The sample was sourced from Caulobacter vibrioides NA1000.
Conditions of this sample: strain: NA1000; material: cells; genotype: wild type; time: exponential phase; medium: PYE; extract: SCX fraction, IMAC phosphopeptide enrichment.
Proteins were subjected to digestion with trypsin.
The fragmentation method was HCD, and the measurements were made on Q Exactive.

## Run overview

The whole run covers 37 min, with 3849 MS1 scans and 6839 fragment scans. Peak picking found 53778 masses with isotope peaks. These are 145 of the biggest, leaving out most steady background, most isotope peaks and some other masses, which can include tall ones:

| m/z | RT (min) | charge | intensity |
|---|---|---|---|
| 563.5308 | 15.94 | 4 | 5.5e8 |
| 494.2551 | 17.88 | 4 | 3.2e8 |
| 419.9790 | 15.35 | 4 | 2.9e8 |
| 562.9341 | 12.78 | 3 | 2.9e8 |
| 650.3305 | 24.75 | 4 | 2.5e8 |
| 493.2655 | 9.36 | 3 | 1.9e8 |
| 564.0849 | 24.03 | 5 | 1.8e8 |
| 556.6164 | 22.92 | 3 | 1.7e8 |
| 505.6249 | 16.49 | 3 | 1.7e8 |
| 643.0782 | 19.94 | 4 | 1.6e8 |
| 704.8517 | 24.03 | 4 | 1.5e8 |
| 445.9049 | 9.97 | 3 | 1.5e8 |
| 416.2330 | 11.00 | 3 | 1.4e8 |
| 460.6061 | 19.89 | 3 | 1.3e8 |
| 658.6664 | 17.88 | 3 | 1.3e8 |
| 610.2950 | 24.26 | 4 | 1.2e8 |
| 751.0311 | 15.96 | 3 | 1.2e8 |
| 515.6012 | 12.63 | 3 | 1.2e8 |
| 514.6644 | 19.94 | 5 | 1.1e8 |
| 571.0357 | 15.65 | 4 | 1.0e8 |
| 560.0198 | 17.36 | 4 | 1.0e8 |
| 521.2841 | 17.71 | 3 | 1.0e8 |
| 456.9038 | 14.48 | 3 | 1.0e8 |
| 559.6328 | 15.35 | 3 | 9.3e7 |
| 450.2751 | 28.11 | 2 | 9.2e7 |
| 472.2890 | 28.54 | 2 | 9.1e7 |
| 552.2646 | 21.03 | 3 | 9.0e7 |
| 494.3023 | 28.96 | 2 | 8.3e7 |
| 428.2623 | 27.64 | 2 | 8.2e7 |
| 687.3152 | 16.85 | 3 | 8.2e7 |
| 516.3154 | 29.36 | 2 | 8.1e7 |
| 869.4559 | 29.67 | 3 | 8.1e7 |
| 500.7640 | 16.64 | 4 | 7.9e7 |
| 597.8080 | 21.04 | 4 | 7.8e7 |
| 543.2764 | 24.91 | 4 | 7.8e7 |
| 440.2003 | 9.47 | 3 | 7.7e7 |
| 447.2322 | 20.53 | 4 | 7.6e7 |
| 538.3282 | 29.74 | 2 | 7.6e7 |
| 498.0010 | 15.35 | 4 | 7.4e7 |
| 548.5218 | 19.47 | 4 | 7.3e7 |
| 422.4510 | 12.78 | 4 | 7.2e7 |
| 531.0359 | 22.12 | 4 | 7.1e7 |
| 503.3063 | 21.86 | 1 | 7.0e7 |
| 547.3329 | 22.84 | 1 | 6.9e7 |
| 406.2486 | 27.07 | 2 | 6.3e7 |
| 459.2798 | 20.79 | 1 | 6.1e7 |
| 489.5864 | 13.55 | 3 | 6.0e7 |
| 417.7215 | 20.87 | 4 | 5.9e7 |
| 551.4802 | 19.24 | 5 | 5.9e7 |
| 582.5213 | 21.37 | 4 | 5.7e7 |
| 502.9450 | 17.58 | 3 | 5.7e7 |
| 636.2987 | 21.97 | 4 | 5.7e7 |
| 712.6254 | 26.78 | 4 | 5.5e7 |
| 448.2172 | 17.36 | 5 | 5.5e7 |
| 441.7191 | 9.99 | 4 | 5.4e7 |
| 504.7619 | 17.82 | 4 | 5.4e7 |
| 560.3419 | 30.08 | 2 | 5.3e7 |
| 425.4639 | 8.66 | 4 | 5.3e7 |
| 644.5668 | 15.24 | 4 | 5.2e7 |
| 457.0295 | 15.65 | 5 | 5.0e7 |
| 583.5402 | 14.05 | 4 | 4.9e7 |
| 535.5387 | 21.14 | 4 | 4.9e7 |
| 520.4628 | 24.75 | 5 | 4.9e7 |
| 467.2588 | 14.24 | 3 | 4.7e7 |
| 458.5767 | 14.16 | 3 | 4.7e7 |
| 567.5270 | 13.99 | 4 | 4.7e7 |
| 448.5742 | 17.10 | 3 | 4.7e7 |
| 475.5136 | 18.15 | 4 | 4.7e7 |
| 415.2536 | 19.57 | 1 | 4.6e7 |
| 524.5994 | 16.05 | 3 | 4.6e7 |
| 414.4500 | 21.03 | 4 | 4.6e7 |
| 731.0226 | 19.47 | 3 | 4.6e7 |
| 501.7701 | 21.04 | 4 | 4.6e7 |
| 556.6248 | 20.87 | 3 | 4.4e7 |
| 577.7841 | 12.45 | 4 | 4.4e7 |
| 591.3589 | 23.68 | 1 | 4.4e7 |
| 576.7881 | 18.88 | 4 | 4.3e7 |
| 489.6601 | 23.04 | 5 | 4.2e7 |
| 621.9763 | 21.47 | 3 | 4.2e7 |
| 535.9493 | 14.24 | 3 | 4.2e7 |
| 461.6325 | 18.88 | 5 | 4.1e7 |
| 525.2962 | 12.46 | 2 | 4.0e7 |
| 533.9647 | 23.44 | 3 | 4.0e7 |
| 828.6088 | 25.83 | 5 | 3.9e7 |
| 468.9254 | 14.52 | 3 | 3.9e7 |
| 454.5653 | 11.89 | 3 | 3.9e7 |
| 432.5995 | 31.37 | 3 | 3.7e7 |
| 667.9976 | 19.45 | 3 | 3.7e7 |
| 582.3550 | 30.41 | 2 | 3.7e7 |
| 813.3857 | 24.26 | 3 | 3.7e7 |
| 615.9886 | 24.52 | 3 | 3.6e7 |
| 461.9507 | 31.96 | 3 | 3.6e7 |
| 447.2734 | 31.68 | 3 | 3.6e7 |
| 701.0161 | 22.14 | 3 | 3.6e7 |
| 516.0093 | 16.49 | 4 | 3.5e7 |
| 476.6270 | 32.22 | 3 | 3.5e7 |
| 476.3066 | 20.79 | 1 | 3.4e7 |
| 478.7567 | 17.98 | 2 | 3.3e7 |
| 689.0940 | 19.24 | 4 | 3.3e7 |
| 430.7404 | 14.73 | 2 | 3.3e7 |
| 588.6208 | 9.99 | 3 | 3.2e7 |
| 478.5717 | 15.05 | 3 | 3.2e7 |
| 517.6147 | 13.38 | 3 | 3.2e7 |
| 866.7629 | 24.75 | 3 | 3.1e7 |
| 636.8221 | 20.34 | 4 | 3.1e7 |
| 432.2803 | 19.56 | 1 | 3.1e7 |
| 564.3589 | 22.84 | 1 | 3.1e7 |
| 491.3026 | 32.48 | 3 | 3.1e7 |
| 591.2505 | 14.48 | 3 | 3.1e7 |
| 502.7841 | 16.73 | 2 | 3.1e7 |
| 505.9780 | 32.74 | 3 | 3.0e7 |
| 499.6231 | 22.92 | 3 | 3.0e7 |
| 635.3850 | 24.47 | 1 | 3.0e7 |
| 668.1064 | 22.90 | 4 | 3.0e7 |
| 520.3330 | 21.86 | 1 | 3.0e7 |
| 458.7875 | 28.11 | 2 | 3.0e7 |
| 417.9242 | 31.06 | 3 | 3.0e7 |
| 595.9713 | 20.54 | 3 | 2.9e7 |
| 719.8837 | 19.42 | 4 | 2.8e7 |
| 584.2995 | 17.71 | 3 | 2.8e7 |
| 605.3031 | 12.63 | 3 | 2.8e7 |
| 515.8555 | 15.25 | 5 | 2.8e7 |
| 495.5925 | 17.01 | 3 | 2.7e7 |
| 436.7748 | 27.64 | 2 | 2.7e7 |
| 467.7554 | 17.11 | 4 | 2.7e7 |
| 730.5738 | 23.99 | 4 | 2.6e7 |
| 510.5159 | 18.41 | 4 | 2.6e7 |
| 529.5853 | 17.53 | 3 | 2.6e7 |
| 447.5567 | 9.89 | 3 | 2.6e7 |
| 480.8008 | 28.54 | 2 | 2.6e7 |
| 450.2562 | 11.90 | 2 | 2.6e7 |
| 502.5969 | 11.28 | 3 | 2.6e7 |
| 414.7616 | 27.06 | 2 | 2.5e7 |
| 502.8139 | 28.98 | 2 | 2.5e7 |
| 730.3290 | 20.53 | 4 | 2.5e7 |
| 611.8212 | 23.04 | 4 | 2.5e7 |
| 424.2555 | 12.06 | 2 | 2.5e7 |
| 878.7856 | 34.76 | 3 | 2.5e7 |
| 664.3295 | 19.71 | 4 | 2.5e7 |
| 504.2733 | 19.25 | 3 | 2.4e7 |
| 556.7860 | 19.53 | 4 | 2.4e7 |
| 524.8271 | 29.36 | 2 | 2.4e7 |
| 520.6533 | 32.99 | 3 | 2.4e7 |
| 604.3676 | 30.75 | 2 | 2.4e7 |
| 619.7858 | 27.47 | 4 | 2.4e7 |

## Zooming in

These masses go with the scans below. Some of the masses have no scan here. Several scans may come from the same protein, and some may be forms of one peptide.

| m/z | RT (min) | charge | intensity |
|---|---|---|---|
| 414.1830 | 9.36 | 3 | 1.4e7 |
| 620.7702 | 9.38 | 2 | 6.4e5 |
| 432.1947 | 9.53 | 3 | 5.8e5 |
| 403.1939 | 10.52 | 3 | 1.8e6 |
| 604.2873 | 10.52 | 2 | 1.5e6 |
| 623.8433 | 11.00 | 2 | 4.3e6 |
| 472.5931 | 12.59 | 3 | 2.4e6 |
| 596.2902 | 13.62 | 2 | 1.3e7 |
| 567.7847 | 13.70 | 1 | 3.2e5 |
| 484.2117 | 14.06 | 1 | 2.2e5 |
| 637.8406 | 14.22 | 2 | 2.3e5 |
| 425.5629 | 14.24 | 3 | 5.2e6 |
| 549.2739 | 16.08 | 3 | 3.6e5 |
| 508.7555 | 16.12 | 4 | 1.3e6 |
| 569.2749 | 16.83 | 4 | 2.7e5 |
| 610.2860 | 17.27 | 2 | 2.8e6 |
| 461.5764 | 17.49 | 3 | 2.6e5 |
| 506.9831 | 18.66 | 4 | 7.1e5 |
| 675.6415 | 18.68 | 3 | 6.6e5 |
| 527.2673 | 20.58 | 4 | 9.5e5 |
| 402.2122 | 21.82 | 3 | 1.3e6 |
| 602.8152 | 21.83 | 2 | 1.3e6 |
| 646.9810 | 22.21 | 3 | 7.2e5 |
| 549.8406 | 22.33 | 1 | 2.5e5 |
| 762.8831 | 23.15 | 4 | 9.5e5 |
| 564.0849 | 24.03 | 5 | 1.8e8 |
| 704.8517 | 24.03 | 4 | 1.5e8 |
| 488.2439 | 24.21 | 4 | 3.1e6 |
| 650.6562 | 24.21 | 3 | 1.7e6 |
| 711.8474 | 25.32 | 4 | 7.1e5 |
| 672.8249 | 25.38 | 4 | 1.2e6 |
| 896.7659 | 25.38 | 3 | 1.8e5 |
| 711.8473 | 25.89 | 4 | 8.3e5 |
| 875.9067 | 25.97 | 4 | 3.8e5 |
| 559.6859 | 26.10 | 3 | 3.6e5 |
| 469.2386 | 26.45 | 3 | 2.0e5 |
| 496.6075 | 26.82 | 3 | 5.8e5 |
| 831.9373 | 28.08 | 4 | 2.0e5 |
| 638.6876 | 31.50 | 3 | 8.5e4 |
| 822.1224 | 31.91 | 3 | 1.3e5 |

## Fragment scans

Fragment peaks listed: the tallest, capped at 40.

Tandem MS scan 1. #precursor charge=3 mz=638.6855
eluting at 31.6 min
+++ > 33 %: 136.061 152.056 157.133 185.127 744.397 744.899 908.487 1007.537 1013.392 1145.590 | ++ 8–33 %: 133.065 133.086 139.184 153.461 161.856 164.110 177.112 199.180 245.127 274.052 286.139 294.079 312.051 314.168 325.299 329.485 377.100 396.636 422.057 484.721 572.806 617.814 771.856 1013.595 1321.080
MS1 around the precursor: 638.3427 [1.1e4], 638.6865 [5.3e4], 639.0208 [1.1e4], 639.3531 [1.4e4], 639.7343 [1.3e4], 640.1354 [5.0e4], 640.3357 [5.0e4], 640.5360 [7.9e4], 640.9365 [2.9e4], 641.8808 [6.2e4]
Candidate: IAELPFVHVGESLAYLR
Confidence: good
Fragment matches:
m/z 908.487: y8
m/z 1007.537: y9
m/z 572.806: y10++
m/z 744.397: y13++
m/z 185.127: b2
m/z 314.168: b3
m/z 157.133: a2
m/z 286.139: int(VGE)
m/z 744.899: y13++ M+1

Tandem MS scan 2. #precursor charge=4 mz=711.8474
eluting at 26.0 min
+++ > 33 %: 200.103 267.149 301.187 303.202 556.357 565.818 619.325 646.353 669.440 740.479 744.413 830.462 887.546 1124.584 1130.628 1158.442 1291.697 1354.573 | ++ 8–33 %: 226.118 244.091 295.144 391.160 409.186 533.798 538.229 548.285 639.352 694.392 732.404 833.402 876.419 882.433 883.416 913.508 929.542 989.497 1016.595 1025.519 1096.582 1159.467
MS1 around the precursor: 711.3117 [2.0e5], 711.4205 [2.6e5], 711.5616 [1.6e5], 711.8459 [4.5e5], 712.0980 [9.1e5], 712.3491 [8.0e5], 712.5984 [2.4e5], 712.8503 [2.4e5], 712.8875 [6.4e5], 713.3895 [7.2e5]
Candidate: AQFSMVYDHYDPVPQHVADEVIK(fo)K
Confidence: speculative
Fragment matches:
m/z 303.202: y2
m/z 830.462: y7
m/z 533.798: y9++
m/z 1291.697: y11
m/z 646.353: y11++
m/z 744.413: y13++
m/z 833.402: y21+++
m/z 882.433: y22+++
m/z 200.103: b2

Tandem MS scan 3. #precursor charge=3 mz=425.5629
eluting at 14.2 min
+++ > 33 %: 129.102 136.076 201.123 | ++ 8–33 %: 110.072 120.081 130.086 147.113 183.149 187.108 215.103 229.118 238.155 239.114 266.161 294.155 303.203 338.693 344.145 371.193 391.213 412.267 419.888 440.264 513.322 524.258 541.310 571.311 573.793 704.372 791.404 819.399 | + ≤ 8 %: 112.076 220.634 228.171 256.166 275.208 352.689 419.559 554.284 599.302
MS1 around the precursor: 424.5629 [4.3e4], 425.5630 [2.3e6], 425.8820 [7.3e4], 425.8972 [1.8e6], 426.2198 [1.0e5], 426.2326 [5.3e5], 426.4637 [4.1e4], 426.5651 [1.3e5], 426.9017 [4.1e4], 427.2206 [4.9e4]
Candidate: KVDIDYTHK(fo)K
Confidence: good
Lower-ranked matches: KVDIDYT(fo)HKK (speculative)
Localization is not certain.
Fragment matches (first sequence):
m/z 147.113: y1
m/z 303.203: y2
m/z 440.264: y3
m/z 220.634: y3++
m/z 541.310: y4
m/z 704.372: y5
m/z 352.689: y5++
m/z 819.399: y6
m/z 524.258: y8++
m/z 573.793: y9++
m/z 228.171: b2
m/z 571.311: b5
m/z 129.102: y1-H2O
m/z 130.086: y1-NH3
m/z 554.284: b5-NH3
m/z 419.559: precursor-H2O+++
m/z 419.888: precursor-NH3+++
m/z 187.108: int(VD-CO)
m/z 201.123: int(DI-CO)
m/z 215.103: int(VD)
m/z 229.118: int(DI)
m/z 239.114: int(TH)
m/z 266.161: int(HK(fo)-CO)
m/z 294.155: int(HK(fo))
m/z 344.145: int(DID)
m/z 110.072: H immonium
m/z 136.076: Y immonium

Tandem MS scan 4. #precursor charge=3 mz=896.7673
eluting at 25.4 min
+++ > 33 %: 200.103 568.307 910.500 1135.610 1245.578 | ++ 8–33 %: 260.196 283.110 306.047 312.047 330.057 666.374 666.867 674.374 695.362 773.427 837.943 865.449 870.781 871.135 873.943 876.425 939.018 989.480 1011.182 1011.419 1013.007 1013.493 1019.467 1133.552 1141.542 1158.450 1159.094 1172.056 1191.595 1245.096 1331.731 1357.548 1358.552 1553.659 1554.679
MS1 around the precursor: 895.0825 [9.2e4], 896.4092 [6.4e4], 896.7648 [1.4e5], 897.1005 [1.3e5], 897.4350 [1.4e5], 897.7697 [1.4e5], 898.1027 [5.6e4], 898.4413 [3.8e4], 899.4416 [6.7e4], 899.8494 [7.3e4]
Candidate: AQFSMVYDHYDPVPQHVADEVIK
Confidence: good
Fragment matches:
m/z 260.196: y2
m/z 674.374: y6
m/z 773.427: y7
m/z 910.500: y8
m/z 1135.610: y10
m/z 568.307: y10++
m/z 1331.731: y12
m/z 666.374: y12++
m/z 873.943: y15++
m/z 1013.007: y17++
m/z 1245.096: y21++
m/z 200.103: b2
m/z 1357.548: b11
m/z 1553.659: b13
m/z 1358.552: b11 M+1

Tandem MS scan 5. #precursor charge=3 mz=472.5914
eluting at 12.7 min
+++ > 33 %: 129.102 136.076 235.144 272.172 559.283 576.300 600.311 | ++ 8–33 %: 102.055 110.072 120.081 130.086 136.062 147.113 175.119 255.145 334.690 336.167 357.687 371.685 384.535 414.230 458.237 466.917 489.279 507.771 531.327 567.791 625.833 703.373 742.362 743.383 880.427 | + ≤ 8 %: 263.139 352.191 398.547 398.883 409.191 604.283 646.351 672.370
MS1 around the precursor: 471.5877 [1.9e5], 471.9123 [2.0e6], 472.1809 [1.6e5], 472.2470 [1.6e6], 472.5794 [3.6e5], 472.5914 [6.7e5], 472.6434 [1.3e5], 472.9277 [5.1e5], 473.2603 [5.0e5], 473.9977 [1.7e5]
Candidate: LRDSQLGDERVK
Confidence: good
Fragment matches:
m/z 147.113: y1
m/z 531.327: y4
m/z 646.351: y5
m/z 703.373: y6
m/z 352.191: y6++
m/z 600.311: b5
m/z 129.102: y1-H2O
m/z 130.086: y1-NH3
m/z 466.917: precursor-NH3+++
m/z 102.055: E immonium
Probable co-eluting peptide: YVHRDALTGEPR, charge 3, m/z 471.91; its peaks: y1 175.119, b2 263.139, y2 272.172, y4 458.237, y5 559.283, y6 672.370, b6 742.362

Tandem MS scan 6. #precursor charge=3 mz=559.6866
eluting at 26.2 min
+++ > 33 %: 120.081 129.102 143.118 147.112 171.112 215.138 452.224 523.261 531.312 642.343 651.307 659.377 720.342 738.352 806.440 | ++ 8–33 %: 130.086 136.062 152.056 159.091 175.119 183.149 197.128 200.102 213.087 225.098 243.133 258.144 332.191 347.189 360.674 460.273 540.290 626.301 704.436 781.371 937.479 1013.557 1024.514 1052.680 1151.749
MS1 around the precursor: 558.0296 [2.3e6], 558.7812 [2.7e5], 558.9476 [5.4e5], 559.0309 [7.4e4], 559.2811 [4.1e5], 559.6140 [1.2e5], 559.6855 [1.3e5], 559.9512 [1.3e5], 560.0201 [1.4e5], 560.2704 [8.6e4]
Candidate: VAVNAAVALERPLLIK
Confidence: good
Fragment matches:
m/z 147.112: y1
m/z 1052.680: y9
m/z 1151.749: y10
m/z 704.436: y13++
m/z 171.112: b2
m/z 129.102: y1-H2O
m/z 130.086: y1-NH3
m/z 143.118: a2
Probable co-eluting peptide: SHAGVAQSMFQALAEK, charge 3, m/z 558.95; its peaks: b2 225.098, y3 347.189, b5 452.224, y4 460.273, b6 523.261, y5 531.312, b8 738.352, y7 806.440, y8 937.479, y9 1024.514

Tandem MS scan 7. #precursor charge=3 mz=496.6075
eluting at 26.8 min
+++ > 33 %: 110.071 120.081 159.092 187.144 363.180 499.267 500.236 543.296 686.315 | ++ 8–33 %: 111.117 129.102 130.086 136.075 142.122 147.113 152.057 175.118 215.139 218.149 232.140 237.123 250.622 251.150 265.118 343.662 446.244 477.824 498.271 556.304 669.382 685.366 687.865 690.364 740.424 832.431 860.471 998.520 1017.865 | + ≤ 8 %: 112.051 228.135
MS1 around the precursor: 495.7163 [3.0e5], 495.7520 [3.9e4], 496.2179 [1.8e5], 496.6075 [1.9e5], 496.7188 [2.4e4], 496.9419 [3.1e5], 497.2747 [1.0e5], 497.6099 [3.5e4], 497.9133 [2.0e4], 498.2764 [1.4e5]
Candidate: ITYLHGLFPPMAK
Confidence: firm
Fragment matches:
m/z 147.113: y1
m/z 218.149: y2
m/z 446.244: y4
m/z 543.296: y5
m/z 690.364: y6
m/z 860.471: y8
m/z 499.267: y9++
m/z 687.865: y12++
m/z 215.139: b2
m/z 685.366: b6
m/z 129.102: y1-H2O
m/z 130.086: y1-NH3
m/z 187.144: a2
m/z 237.123: int(TY-CO)
m/z 251.150: int(LH)
m/z 265.118: int(TY)
m/z 110.071: H immonium
m/z 120.081: F immonium
m/z 136.075: Y immonium

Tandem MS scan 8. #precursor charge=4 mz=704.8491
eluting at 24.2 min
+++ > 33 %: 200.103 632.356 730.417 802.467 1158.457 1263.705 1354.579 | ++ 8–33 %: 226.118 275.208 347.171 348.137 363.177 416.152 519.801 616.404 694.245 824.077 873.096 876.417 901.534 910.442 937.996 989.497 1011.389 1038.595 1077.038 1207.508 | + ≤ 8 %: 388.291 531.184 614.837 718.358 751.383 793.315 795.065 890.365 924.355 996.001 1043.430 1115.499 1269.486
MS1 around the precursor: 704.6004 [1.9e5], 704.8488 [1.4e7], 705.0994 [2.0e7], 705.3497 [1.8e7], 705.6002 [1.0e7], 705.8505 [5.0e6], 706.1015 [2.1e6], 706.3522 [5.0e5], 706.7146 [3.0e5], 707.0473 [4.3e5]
Compared with scan 4, the neutral mass is about 128.09 Da heavier. Shared peaks include scan 4's b2. Moved by the same mass: that scan's y2 to 388.291 (y3 here), y6 to 802.467 (y7 here), y7 to 901.534 (y8 here), y8 to 1038.595 (y9 here), y10 to 1263.705 (y11 here).
Candidate: AQFSMVYDHYDPVPQHVADEVIKK
Confidence: firm
Fragment matches:
m/z 275.208: y2
m/z 388.291: y3
m/z 616.404: y5
m/z 802.467: y7
m/z 901.534: y8
m/z 1038.595: y9
m/z 519.801: y9++
m/z 1263.705: y11
m/z 632.356: y11++
m/z 730.417: y13++
m/z 937.996: y16++
m/z 1077.038: y18++
m/z 718.358: y18+++
m/z 751.383: y19+++
m/z 795.065: y20+++
m/z 824.077: y21+++
m/z 873.096: y22+++
m/z 200.103: b2
m/z 347.171: b3
m/z 226.118: int(PQ)
m/z 363.177: int(PQH)
m/z 531.184: int(DHYD)

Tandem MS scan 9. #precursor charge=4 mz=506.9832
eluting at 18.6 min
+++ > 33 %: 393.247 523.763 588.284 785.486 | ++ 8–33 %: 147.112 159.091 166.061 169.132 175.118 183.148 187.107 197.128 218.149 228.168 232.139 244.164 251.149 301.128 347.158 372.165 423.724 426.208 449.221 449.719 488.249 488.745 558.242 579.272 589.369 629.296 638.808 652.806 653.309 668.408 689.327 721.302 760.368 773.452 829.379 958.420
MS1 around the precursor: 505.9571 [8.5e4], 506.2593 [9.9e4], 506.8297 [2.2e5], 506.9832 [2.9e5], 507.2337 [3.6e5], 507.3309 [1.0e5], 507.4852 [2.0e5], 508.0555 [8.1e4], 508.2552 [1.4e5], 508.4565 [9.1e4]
Candidate: AYHWYEEAERQGSAEAK
Confidence: firm
Fragment matches:
m/z 147.112: y1
m/z 218.149: y2
m/z 423.724: y8++
m/z 488.249: y9++
m/z 523.763: y10++
m/z 588.284: y11++
m/z 652.806: y12++
m/z 372.165: b3
m/z 558.242: b4
m/z 721.302: b5
m/z 159.091: W immonium
m/z 653.309: y12++ M+1

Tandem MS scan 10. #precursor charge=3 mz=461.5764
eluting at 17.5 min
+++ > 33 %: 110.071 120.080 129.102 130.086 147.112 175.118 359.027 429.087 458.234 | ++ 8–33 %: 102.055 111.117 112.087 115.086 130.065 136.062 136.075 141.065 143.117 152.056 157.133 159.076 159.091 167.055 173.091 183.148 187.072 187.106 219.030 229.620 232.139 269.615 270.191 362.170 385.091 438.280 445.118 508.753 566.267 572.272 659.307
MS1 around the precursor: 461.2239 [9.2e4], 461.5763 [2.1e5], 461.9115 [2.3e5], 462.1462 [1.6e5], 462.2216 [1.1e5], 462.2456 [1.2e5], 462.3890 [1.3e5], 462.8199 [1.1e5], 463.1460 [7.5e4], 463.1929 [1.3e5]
Candidate: ALKPGAWSNPEGR
Confidence: good
Fragment matches:
m/z 175.118: y1
m/z 232.139: y2
m/z 458.234: y4
m/z 229.620: y4++
m/z 572.272: y5
m/z 659.307: y6
m/z 157.133: a2
m/z 102.055: E immonium
m/z 112.087: R-NH3 immonium
m/z 159.091: W immonium

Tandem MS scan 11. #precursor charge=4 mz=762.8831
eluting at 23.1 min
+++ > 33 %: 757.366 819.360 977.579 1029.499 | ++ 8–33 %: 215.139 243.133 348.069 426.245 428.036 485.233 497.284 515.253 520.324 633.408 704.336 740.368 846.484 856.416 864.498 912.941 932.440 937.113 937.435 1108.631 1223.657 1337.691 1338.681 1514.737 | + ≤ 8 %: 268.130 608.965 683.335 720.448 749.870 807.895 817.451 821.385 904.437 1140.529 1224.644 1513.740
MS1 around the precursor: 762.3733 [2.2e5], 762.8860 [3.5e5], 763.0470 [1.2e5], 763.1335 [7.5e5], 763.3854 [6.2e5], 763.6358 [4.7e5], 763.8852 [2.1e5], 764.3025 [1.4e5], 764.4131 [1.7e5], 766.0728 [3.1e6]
Candidate: ILHGVISSGLMDNPTPTSAQPIDYDAHAK
Confidence: firm
Fragment matches:
m/z 426.245: y4
m/z 704.336: y6
m/z 819.360: y7
m/z 932.440: y8
m/z 1029.499: y9
m/z 515.253: y9++
m/z 1513.740: y14
m/z 757.366: y14++
m/z 807.895: y15++
m/z 856.416: y16++
m/z 520.324: b5
m/z 633.408: b6
m/z 720.448: b7
m/z 864.498: b9
m/z 977.579: b10
m/z 1108.631: b11
m/z 1223.657: b12
m/z 1337.691: b13
m/z 1140.529: y10-NH3
m/z 904.437: y17-H2O++
m/z 846.484: b9-H2O
m/z 485.233: int(PTSAQ)
m/z 1514.737: y14 M+1

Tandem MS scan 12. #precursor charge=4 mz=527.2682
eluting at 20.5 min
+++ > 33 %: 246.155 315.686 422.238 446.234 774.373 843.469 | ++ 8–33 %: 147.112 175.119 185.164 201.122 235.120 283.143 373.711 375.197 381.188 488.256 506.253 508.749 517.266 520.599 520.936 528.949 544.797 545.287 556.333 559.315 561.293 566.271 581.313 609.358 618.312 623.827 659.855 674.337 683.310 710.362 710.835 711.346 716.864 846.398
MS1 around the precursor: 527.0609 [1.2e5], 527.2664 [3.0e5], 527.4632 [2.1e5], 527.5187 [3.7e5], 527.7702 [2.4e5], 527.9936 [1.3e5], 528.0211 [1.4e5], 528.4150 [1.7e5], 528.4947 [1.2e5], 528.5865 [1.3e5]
Candidate: FRREGDITLTGADDIAEAR
Confidence: firm
Fragment matches:
m/z 175.119: y1
m/z 246.155: y2
m/z 375.197: y3
m/z 446.234: y4
m/z 559.315: y5
m/z 674.337: y6
m/z 381.188: b6++
m/z 488.256: b8++
m/z 544.797: b9++
m/z 623.827: b11++
m/z 716.864: b13++
m/z 774.373: b14++

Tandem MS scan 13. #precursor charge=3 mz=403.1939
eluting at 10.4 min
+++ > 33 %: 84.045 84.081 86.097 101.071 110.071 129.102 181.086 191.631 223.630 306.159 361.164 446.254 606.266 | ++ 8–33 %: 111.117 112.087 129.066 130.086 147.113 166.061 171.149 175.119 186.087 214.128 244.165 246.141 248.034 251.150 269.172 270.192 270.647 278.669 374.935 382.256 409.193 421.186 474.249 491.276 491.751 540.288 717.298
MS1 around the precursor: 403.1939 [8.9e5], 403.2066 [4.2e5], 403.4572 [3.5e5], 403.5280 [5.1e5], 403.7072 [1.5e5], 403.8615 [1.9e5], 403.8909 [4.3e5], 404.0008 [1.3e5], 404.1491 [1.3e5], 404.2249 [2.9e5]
Candidate: RGM(ox)IQGQDMR
Confidence: firm
Fragment matches:
m/z 175.119: y1
m/z 306.159: y2
m/z 421.186: y3
m/z 606.266: y5
m/z 214.128: b2
m/z 361.164: b3
m/z 181.086: b3++
m/z 474.249: b4
m/z 717.298: y6-NH3
m/z 446.254: a4
m/z 186.087: int(QG)
m/z 84.045: Q-NH3 immonium
m/z 86.097: L/I immonium
m/z 101.071: Q immonium
m/z 112.087: R-NH3 immonium

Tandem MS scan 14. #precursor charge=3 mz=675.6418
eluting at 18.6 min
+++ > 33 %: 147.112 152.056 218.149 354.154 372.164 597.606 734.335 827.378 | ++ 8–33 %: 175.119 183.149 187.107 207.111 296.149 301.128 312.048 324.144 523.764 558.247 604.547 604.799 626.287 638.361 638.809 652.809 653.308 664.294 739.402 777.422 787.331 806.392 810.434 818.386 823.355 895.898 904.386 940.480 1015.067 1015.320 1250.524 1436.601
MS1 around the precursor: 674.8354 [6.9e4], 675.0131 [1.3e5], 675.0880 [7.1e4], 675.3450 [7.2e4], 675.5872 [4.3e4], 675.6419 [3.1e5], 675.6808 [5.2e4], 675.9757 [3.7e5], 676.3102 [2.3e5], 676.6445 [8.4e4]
Same neutral mass as scan 9, at another charge and at about the same time. Shared peaks include that scan's b3, b4, y1, y2, y10++ and y12++.
Candidate: AYHWYEEAERQGSAEAK
Confidence: good
Fragment matches:
m/z 147.112: y1
m/z 218.149: y2
m/z 523.764: y10++
m/z 652.809: y12++
m/z 734.335: y13++
m/z 827.378: y14++
m/z 895.898: y15++
m/z 597.606: y15+++
m/z 372.164: b3
m/z 558.247: b4
m/z 904.386: b15++
m/z 354.154: b3-H2O
m/z 207.111: a2
m/z 296.149: int(HW-CO)
m/z 301.128: int(YH)
m/z 324.144: int(HW)
m/z 653.308: y12++ M+1
Probable co-eluting peptide: DRVAPVTAEGSYTPERFK, charge 3, m/z 675.01; its peaks: b6 638.361, b7 739.402, y6 777.422, y7 940.480

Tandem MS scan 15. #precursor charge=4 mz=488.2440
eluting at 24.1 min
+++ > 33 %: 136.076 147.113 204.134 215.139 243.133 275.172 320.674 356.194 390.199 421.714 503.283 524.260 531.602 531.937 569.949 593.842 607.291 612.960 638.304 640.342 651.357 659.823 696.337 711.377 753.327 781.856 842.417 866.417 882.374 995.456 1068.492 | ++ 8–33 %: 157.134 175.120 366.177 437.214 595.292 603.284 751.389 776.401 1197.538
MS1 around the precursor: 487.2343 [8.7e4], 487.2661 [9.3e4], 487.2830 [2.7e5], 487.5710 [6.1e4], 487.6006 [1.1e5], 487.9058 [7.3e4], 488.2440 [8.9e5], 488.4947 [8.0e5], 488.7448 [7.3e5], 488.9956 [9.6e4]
Candidate: IEDYRNFGIMAHIDAGK
Confidence: firm
Fragment matches:
m/z 147.113: y1
m/z 204.134: y2
m/z 275.172: y3
m/z 390.199: y4
m/z 503.283: y5
m/z 640.342: y6
m/z 320.674: y6++
m/z 711.377: y7
m/z 356.194: y7++
m/z 842.417: y8
m/z 421.714: y8++
m/z 531.602: y14+++
m/z 569.949: y15+++
m/z 612.960: y16+++
m/z 243.133: b2
m/z 995.456: b8
m/z 215.139: a2
m/z 366.177: int(HID)
m/z 437.214: int(AHID)
m/z 136.076: Y immonium
m/z 531.937: y14+++ M+1

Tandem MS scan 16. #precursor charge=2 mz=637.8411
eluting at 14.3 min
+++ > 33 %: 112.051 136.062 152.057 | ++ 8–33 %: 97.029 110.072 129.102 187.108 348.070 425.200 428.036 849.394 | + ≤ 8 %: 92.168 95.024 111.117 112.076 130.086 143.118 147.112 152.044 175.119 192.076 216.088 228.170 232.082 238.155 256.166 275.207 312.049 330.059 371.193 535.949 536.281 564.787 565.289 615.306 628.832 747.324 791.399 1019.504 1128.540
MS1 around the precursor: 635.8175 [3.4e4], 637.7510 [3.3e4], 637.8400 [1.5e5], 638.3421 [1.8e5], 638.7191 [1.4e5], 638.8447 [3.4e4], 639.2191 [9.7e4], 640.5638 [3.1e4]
Candidate: K(fo)VDIDYTHKK
Confidence: speculative
Lower-ranked matches: (fo)-KVDIDYTHKK (speculative)
Localization is not certain.
Fragment matches (first sequence):
m/z 147.112: y1
m/z 275.207: y2
m/z 791.399: y6
m/z 1019.504: y8
m/z 256.166: b2
m/z 371.193: b3
m/z 564.787: b9++
m/z 130.086: y1-NH3
m/z 238.155: b2-H2O
m/z 129.102: a1
m/z 228.170: a2
m/z 628.832: precursor-H2O++
m/z 110.072: H immonium
m/z 565.289: b9++ M+1

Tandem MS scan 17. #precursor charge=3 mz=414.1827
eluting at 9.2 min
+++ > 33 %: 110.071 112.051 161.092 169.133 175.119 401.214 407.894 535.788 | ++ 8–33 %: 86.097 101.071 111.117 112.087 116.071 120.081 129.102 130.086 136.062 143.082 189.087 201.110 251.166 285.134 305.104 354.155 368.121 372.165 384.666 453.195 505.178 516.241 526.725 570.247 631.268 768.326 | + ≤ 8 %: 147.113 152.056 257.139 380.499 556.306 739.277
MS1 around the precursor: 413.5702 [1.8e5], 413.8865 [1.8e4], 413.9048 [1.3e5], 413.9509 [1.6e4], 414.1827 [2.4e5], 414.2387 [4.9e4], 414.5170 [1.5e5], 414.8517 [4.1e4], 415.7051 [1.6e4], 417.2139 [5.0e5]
Candidate: TSFHHDDPER
Confidence: firm
Fragment matches:
m/z 175.119: y1
m/z 401.214: y3
m/z 201.110: y3++
m/z 516.241: y4
m/z 631.268: y5
m/z 768.326: y6
m/z 384.666: y6++
m/z 453.195: y7++
m/z 526.725: y8++
m/z 570.247: y9++
m/z 380.499: y9+++
m/z 189.087: b2
m/z 161.092: a2
m/z 257.139: int(FH-CO)
m/z 285.134: int(FH)
m/z 354.155: int(SFH-H2O)
m/z 368.121: int(HDD)
m/z 372.165: int(SFH)
m/z 505.178: int(HHDD)
m/z 110.071: H immonium
m/z 112.087: R-NH3 immonium
m/z 120.081: F immonium

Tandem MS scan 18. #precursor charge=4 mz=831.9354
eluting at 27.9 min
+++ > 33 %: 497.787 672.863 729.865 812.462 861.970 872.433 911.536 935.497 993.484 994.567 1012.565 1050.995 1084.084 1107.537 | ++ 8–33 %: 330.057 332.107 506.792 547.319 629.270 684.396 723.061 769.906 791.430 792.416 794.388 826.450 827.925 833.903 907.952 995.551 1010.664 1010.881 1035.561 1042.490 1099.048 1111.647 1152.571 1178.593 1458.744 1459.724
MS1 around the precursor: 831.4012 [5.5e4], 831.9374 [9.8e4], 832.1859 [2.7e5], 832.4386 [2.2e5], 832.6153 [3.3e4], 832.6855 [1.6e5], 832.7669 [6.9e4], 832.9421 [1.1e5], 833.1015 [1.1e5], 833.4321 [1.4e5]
Candidate: SLRVLDGAVTVLDGNAGVEPQTETVWRQADK
Confidence: good
Fragment matches:
m/z 1458.744: y12
m/z 729.865: y12++
m/z 794.388: y13++
m/z 872.433: y15++
m/z 907.952: y16++
m/z 993.484: y18++
m/z 1050.995: y19++
m/z 1107.537: y20++
m/z 684.396: b6
m/z 812.462: b8
m/z 911.536: b9
m/z 1012.565: b10
m/z 506.792: b10++
m/z 1111.647: b11
m/z 791.430: b16++
m/z 1042.490: y19-NH3++
m/z 994.567: b10-H2O
m/z 995.551: b10-NH3
m/z 497.787: b10-H2O++
m/z 547.319: b11-H2O++

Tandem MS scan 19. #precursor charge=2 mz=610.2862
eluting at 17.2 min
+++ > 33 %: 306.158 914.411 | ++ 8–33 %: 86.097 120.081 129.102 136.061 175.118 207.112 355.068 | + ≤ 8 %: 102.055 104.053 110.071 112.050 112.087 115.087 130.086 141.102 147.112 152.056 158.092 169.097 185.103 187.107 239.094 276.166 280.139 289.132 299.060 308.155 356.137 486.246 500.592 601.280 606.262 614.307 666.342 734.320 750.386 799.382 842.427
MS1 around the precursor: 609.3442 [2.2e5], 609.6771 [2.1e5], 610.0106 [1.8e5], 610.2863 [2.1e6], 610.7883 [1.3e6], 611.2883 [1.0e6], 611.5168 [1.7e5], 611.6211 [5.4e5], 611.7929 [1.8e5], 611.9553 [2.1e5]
Against scan 13, the neutral mass is about 12.00 Da heavier. The peaks in common include that scan's y1, y2 and y5. Moved by the same mass: scan 13's b4 to 486.246.
Candidate: (fo)-RGMIQGQDMR
Confidence: fair
Fragment matches:
m/z 175.118: y1
m/z 306.158: y2
m/z 606.262: y5
m/z 734.320: y6
m/z 185.103: b1
m/z 486.246: b4
m/z 614.307: b5
m/z 799.382: b7
m/z 914.411: b8
m/z 158.092: y1-NH3
m/z 289.132: y2-NH3
m/z 356.137: b3-NH3
m/z 601.280: precursor-H2O++
m/z 86.097: L/I immonium
m/z 104.053: M immonium
m/z 112.087: R-NH3 immonium

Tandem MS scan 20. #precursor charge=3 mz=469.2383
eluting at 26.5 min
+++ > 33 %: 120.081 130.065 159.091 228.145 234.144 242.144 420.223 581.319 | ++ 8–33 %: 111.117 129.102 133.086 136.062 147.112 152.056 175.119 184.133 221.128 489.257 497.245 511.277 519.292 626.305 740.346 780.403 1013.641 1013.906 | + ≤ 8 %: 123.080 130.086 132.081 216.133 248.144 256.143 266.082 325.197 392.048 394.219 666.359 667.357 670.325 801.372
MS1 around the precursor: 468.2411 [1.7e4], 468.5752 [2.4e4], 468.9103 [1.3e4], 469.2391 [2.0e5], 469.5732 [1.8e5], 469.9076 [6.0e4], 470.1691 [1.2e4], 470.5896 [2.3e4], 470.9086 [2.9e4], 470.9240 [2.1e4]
Candidate: RAPWDGGFVWSK
Confidence: firm
Fragment matches:
m/z 147.112: y1
m/z 234.144: y2
m/z 420.223: y3
m/z 519.292: y4
m/z 666.359: y5
m/z 780.403: y7
m/z 228.145: b2
m/z 325.197: b3
m/z 511.277: b4
m/z 256.143: b4++
m/z 626.305: b5
m/z 740.346: b7
m/z 129.102: y1-H2O
m/z 130.086: y1-NH3
m/z 216.133: y2-H2O
m/z 120.081: F immonium
m/z 159.091: W immonium

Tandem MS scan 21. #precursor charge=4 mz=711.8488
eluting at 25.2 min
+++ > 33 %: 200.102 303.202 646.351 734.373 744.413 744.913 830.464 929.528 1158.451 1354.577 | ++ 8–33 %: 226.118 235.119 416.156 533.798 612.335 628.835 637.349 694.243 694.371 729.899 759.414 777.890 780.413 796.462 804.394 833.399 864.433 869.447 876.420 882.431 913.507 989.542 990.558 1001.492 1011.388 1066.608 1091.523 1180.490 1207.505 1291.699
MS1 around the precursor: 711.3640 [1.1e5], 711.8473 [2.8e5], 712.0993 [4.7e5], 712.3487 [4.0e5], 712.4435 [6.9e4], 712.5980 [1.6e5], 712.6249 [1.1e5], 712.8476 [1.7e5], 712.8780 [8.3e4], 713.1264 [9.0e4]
Candidate: AQFSMVYDHYDPVPQHVADEVIK(fo)K
Confidence: speculative
Fragment matches:
m/z 303.202: y2
m/z 759.414: y6
m/z 830.464: y7
m/z 929.528: y8
m/z 533.798: y9++
m/z 1291.699: y11
m/z 646.351: y11++
m/z 744.413: y13++
m/z 804.394: y20+++
m/z 833.399: y21+++
m/z 882.431: y22+++
m/z 200.102: b2
m/z 637.349: y11-H2O++
m/z 226.118: int(PQ)
m/z 416.156: int(YDH)
m/z 744.913: y13++ M+1

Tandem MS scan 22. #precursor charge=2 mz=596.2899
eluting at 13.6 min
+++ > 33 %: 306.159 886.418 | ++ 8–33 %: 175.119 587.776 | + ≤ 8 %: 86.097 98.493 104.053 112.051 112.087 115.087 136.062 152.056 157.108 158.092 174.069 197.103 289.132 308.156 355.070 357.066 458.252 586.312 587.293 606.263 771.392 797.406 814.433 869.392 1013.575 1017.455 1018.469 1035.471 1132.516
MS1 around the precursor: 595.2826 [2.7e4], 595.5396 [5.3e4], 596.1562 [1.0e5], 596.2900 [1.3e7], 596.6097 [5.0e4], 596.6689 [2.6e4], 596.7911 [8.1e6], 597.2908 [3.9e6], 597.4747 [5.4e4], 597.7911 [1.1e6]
Compared with scan 13, this peptide measures about 15.99 Da lighter. The peaks in common include that scan's y1, y2 and y5. Shifted by that mass: that scan's b4 to 458.252.
Candidate: RGMIQGQDMR
Confidence: firm
Fragment matches:
m/z 175.119: y1
m/z 306.159: y2
m/z 606.263: y5
m/z 1035.471: y9
m/z 458.252: b4
m/z 586.312: b5
m/z 771.392: b7
m/z 886.418: b8
m/z 1017.455: b9
m/z 157.108: y1-H2O
m/z 158.092: y1-NH3
m/z 289.132: y2-NH3
m/z 197.103: b2-NH3
m/z 869.392: b8-NH3
m/z 587.776: precursor-NH3++
m/z 86.097: L/I immonium
m/z 104.053: M immonium
m/z 112.087: R-NH3 immonium

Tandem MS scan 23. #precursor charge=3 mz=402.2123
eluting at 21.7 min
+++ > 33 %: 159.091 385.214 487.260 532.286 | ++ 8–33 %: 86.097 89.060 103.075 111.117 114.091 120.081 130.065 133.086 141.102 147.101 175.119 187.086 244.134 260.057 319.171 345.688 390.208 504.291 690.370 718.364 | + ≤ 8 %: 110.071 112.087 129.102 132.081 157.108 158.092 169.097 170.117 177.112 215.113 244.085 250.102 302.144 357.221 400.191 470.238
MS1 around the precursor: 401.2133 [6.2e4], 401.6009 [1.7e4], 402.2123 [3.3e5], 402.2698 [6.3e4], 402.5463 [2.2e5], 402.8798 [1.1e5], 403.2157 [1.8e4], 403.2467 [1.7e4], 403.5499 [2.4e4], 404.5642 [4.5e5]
Candidate: RVEFWPASGR
Confidence: firm
Fragment matches:
m/z 175.119: y1
m/z 319.171: y3
m/z 390.208: y4
m/z 487.260: y5
m/z 244.134: y5++
m/z 385.214: b3
m/z 532.286: b4
m/z 718.364: b5
m/z 157.108: y1-H2O
m/z 158.092: y1-NH3
m/z 215.113: y2-NH3
m/z 302.144: y3-NH3
m/z 470.238: y5-NH3
m/z 120.081: b2-NH3++
m/z 357.221: a3
m/z 504.291: a4
m/z 690.370: a5
m/z 141.102: int(PA-CO)
m/z 169.097: int(PA)
m/z 112.087: R-NH3 immonium
m/z 159.091: W immonium

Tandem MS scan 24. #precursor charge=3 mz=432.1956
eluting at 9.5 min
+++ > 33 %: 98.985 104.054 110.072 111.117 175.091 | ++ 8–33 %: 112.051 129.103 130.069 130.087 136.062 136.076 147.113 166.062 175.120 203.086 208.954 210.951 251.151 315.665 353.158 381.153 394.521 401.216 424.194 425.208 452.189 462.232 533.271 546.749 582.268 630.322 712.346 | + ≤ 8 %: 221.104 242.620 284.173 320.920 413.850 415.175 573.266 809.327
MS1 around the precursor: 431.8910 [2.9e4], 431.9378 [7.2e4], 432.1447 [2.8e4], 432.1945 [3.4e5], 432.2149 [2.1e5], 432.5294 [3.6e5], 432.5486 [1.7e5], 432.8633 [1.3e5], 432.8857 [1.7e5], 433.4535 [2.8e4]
Candidate: MAGADHPMEAHK
Confidence: firm
Fragment matches:
m/z 147.113: y1
m/z 284.173: y2
m/z 712.346: y6
m/z 425.208: y7++
m/z 546.749: y10++
m/z 582.268: y11++
m/z 203.086: b2
m/z 129.103: y1-H2O
m/z 130.087: y1-NH3
m/z 573.266: y11-H2O++
m/z 175.091: a2
m/z 381.153: int(GADH)
m/z 104.054: M immonium
m/z 110.072: H immonium

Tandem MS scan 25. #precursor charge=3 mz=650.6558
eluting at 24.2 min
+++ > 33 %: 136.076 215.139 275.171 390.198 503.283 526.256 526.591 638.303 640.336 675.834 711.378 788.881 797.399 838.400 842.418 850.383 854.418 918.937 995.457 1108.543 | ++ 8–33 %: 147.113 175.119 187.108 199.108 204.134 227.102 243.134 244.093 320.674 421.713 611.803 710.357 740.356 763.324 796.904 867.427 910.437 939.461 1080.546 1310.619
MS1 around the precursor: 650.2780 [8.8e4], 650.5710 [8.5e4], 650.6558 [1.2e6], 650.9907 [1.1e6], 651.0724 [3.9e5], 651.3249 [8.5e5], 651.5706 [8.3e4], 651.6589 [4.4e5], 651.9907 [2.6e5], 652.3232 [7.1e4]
Same neutral mass as scan 15, in a different charge state and at about the same time. Recurring here: scan 15's y3, y4, y5, y6, y6++, y7, y8 and y8++.
Candidate: IEDYRNFGIMAHIDAGK
Confidence: firm
Fragment matches:
m/z 147.113: y1
m/z 204.134: y2
m/z 275.171: y3
m/z 390.198: y4
m/z 503.283: y5
m/z 640.336: y6
m/z 320.674: y6++
m/z 711.378: y7
m/z 842.418: y8
m/z 421.713: y8++
m/z 796.904: y14++
m/z 854.418: y15++
m/z 918.937: y16++
m/z 243.134: b2
m/z 995.457: b8
m/z 1108.543: b9
m/z 1310.619: b11
m/z 838.400: b14++
m/z 187.108: y2-NH3
m/z 215.139: a2
m/z 1080.546: a9
m/z 244.093: int(DAG)
m/z 136.076: Y immonium
m/z 797.399: y14++ M+1

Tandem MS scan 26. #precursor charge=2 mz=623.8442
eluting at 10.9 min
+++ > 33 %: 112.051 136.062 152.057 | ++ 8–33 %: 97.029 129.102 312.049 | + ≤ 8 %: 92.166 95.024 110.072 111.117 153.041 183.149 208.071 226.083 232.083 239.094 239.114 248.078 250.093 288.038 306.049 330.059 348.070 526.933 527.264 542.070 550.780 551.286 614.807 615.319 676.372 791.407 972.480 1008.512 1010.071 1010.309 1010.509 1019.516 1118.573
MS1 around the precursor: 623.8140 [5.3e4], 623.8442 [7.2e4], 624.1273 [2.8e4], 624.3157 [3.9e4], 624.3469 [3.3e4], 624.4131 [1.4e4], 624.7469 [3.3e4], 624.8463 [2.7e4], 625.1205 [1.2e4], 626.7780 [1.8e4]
Candidate: KVDIDYTHKK
Confidence: good
Fragment matches:
m/z 676.372: y5
m/z 791.407: y6
m/z 1019.516: y8
m/z 1118.573: y9
m/z 972.480: b8
m/z 550.780: b9++
m/z 129.102: y1-H2O
m/z 551.286: y9-NH3++
m/z 615.319: precursor-NH3++
m/z 110.072: H immonium

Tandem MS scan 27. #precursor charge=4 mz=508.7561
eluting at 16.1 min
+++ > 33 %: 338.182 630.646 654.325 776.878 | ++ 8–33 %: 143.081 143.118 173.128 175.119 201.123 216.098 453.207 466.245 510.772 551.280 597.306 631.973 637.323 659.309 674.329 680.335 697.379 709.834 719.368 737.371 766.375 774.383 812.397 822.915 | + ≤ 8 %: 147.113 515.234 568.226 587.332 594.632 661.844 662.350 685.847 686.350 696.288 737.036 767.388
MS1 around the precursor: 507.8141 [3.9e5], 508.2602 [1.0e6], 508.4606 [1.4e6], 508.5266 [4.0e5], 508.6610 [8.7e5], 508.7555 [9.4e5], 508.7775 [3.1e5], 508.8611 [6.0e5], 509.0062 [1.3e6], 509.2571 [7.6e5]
Candidate: AAGERPQPRPIYGADDYR
Confidence: firm
Fragment matches:
m/z 175.119: y1
m/z 338.182: y2
m/z 453.207: y3
m/z 696.288: y6
m/z 774.383: y13++
m/z 630.646: y16+++
m/z 654.325: y17+++
m/z 143.081: b2
m/z 587.332: b11++

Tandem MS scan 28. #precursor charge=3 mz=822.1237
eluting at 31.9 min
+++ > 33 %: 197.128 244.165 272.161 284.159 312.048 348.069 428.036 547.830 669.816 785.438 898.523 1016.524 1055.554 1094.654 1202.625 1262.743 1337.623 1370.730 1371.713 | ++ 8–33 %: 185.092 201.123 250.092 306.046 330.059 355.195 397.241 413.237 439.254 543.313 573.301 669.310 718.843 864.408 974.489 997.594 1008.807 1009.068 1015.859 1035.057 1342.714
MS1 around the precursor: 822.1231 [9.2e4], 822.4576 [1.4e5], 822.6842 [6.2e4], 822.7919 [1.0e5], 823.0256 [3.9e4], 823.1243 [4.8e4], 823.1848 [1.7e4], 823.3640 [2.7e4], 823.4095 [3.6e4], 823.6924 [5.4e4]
Candidate: SPVILERMEFPAPVIEIAVEPK
Confidence: firm
Fragment matches:
m/z 244.165: y2
m/z 543.313: y5
m/z 272.161: y5++
m/z 785.438: y7
m/z 898.523: y8
m/z 997.594: y9
m/z 1094.654: y10
m/z 547.830: y10++
m/z 1262.743: y12
m/z 185.092: b2
m/z 284.159: b3
m/z 397.241: b4
m/z 1055.554: b9
m/z 1202.625: b10
m/z 1370.730: b12
m/z 355.195: y3-H2O
m/z 1342.714: a12
m/z 197.128: int(PV)
m/z 413.237: int(EIAV)
m/z 439.254: int(PVIE)

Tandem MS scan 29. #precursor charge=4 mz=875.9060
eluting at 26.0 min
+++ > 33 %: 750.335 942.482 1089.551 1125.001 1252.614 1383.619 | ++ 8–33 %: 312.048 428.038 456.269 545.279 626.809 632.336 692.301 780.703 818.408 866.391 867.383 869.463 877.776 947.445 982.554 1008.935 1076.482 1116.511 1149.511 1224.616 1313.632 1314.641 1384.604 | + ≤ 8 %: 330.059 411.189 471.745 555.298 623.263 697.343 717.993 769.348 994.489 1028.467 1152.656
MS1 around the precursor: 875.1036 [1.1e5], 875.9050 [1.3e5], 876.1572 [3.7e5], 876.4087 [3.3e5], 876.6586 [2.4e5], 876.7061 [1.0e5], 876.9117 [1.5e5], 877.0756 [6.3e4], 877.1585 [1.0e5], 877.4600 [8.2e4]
Candidate: RWIPPYEFYPPESPDSGVPHSDEADLSGEAR
Confidence: good
Fragment matches:
m/z 632.336: y6
m/z 818.408: y8
m/z 947.445: y9
m/z 1149.511: y11
m/z 1383.619: y13
m/z 692.301: y13++
m/z 1076.482: y21++
m/z 717.993: y21+++
m/z 1125.001: y22++
m/z 750.335: y22+++
m/z 456.269: b3
m/z 942.482: b7
m/z 471.745: b7++
m/z 1089.551: b8
m/z 545.279: b8++
m/z 1252.614: b9
m/z 626.809: b9++
m/z 1224.616: a9
m/z 411.189: int(PPES)
m/z 623.263: int(PPESPD)

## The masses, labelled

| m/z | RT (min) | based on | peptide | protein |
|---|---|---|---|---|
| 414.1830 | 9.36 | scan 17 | TSFHHDDPER | cheD |
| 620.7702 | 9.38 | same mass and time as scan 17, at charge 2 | TSFHHDDPER | cheD |
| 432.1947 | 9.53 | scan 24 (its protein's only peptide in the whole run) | MAGADHPMEAHK | Enoyl-CoA hydratase (A0A0H3C8D1) (rests on one peptide) |
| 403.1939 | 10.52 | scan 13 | RGM(ox)IQGQDMR | fusA |
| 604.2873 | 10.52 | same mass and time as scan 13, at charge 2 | RGM(ox)IQGQDMR | fusA |
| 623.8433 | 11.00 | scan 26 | KVDIDYTHKK | fusA |
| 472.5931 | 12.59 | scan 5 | LRDSQLGDERVK | ATP-dependent protease subunit (A0A0H3C7K1) |
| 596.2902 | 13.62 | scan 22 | RGMIQGQDMR | fusA |
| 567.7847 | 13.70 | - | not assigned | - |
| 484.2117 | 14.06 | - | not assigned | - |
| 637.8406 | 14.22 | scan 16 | K(fo)VDIDYTHKK (only a guess) | fusA, if the peptide is right |
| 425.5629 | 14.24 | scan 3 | KVDIDYTHK(fo)K (site uncertain) | fusA |
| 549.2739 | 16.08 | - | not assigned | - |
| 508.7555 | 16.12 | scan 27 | AAGERPQPRPIYGADDYR | stpA |
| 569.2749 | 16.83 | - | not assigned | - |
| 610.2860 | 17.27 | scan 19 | (fo)-RGMIQGQDMR (uncertain) | fusA, if the peptide is right |
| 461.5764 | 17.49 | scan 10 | ALKPGAWSNPEGR | Aminopeptidase N (A0A0H3C9F4) |
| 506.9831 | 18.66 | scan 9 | AYHWYEEAERQGSAEAK | stpA |
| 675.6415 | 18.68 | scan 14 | AYHWYEEAERQGSAEAK | stpA |
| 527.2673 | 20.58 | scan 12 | FRREGDITLTGADDIAEAR | hemC |
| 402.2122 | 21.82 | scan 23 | RVEFWPASGR | cheD |
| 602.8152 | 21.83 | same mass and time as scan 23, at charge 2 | RVEFWPASGR | cheD |
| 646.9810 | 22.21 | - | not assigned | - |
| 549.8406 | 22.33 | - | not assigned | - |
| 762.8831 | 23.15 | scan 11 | ILHGVISSGLMDNPTPTSAQPIDYDAHAK | Beta-glucosidase (A0A0H3C8A9) |
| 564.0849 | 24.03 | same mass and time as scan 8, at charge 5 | AQFSMVYDHYDPVPQHVADEVIKK | fusA |
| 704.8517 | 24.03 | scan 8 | AQFSMVYDHYDPVPQHVADEVIKK | fusA |
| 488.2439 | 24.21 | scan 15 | IEDYRNFGIMAHIDAGK | fusA |
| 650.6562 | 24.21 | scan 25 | IEDYRNFGIMAHIDAGK | fusA |
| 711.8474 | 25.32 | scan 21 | AQFSMVYDHYDPVPQHVADEVIK(fo)K (only a guess) | fusA, if the peptide is right |
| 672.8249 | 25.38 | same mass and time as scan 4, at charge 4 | AQFSMVYDHYDPVPQHVADEVIK | fusA |
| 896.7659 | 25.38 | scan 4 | AQFSMVYDHYDPVPQHVADEVIK | fusA |
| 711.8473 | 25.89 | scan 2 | AQFSMVYDHYDPVPQHVADEVIK(fo)K (only a guess) | fusA, if the peptide is right |
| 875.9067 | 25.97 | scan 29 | RWIPPYEFYPPESPDSGVPHSDEADLSGEAR | stpA |
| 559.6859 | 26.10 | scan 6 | VAVNAAVALERPLLIK | ATP-dependent protease subunit (A0A0H3C7K1) |
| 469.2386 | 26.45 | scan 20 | RAPWDGGFVWSK | Aminopeptidase N (A0A0H3C9F4) |
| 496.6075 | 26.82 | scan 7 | ITYLHGLFPPMAK | Beta-glucosidase (A0A0H3C8A9) |
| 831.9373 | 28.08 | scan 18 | SLRVLDGAVTVLDGNAGVEPQTETVWRQADK | fusA |
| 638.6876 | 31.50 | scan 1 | IAELPFVHVGESLAYLR | stpA |
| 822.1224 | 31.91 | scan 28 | SPVILERMEFPAPVIEIAVEPK | fusA |

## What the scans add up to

- Scans 1, 9, 14, 27 and 29: 4 peptides of Stalk cross-band protein StpA (stpA, A0A0H3CCF8). These scans cover residues 291-321, 328-344, 417-433 and 487-504 of its 533 residues.
- Scans 3, 4, 8, 13, 15, 18, 22, 25, 26 and 28: 7 peptides of Elongation factor G (fusA, B8H414). These scans cover residues 7-23, 95-125, 395-416, 490-499, 628-637 and 667-690 of its 692 residues. Scans 2, 16, 19 and 21 may belong here too.
- Scans 5 and 6: 2 peptides of ATP-dependent protease subunit (CCNA_01522, A0A0H3C7K1). These scans cover residues 19-34 and 80-91 of its 289 residues.
- Scans 7 and 11: 2 peptides of Beta-glucosidase (CCNA_01832, A0A0H3C8A9). These scans cover residues 70-82 and 345-373 of its 762 residues.
- Scans 10 and 20: 2 peptides of Aminopeptidase N (CCNA_02281, A0A0H3C9F4). These scans cover residues 107-119 and 149-160 of its 593 residues.
- Scans 17 and 23: 2 peptides of Probable chemoreceptor glutamine deamidase CheD (cheD, B8GZ98). These scans cover residues 2-11 and 144-153 of its 187 residues.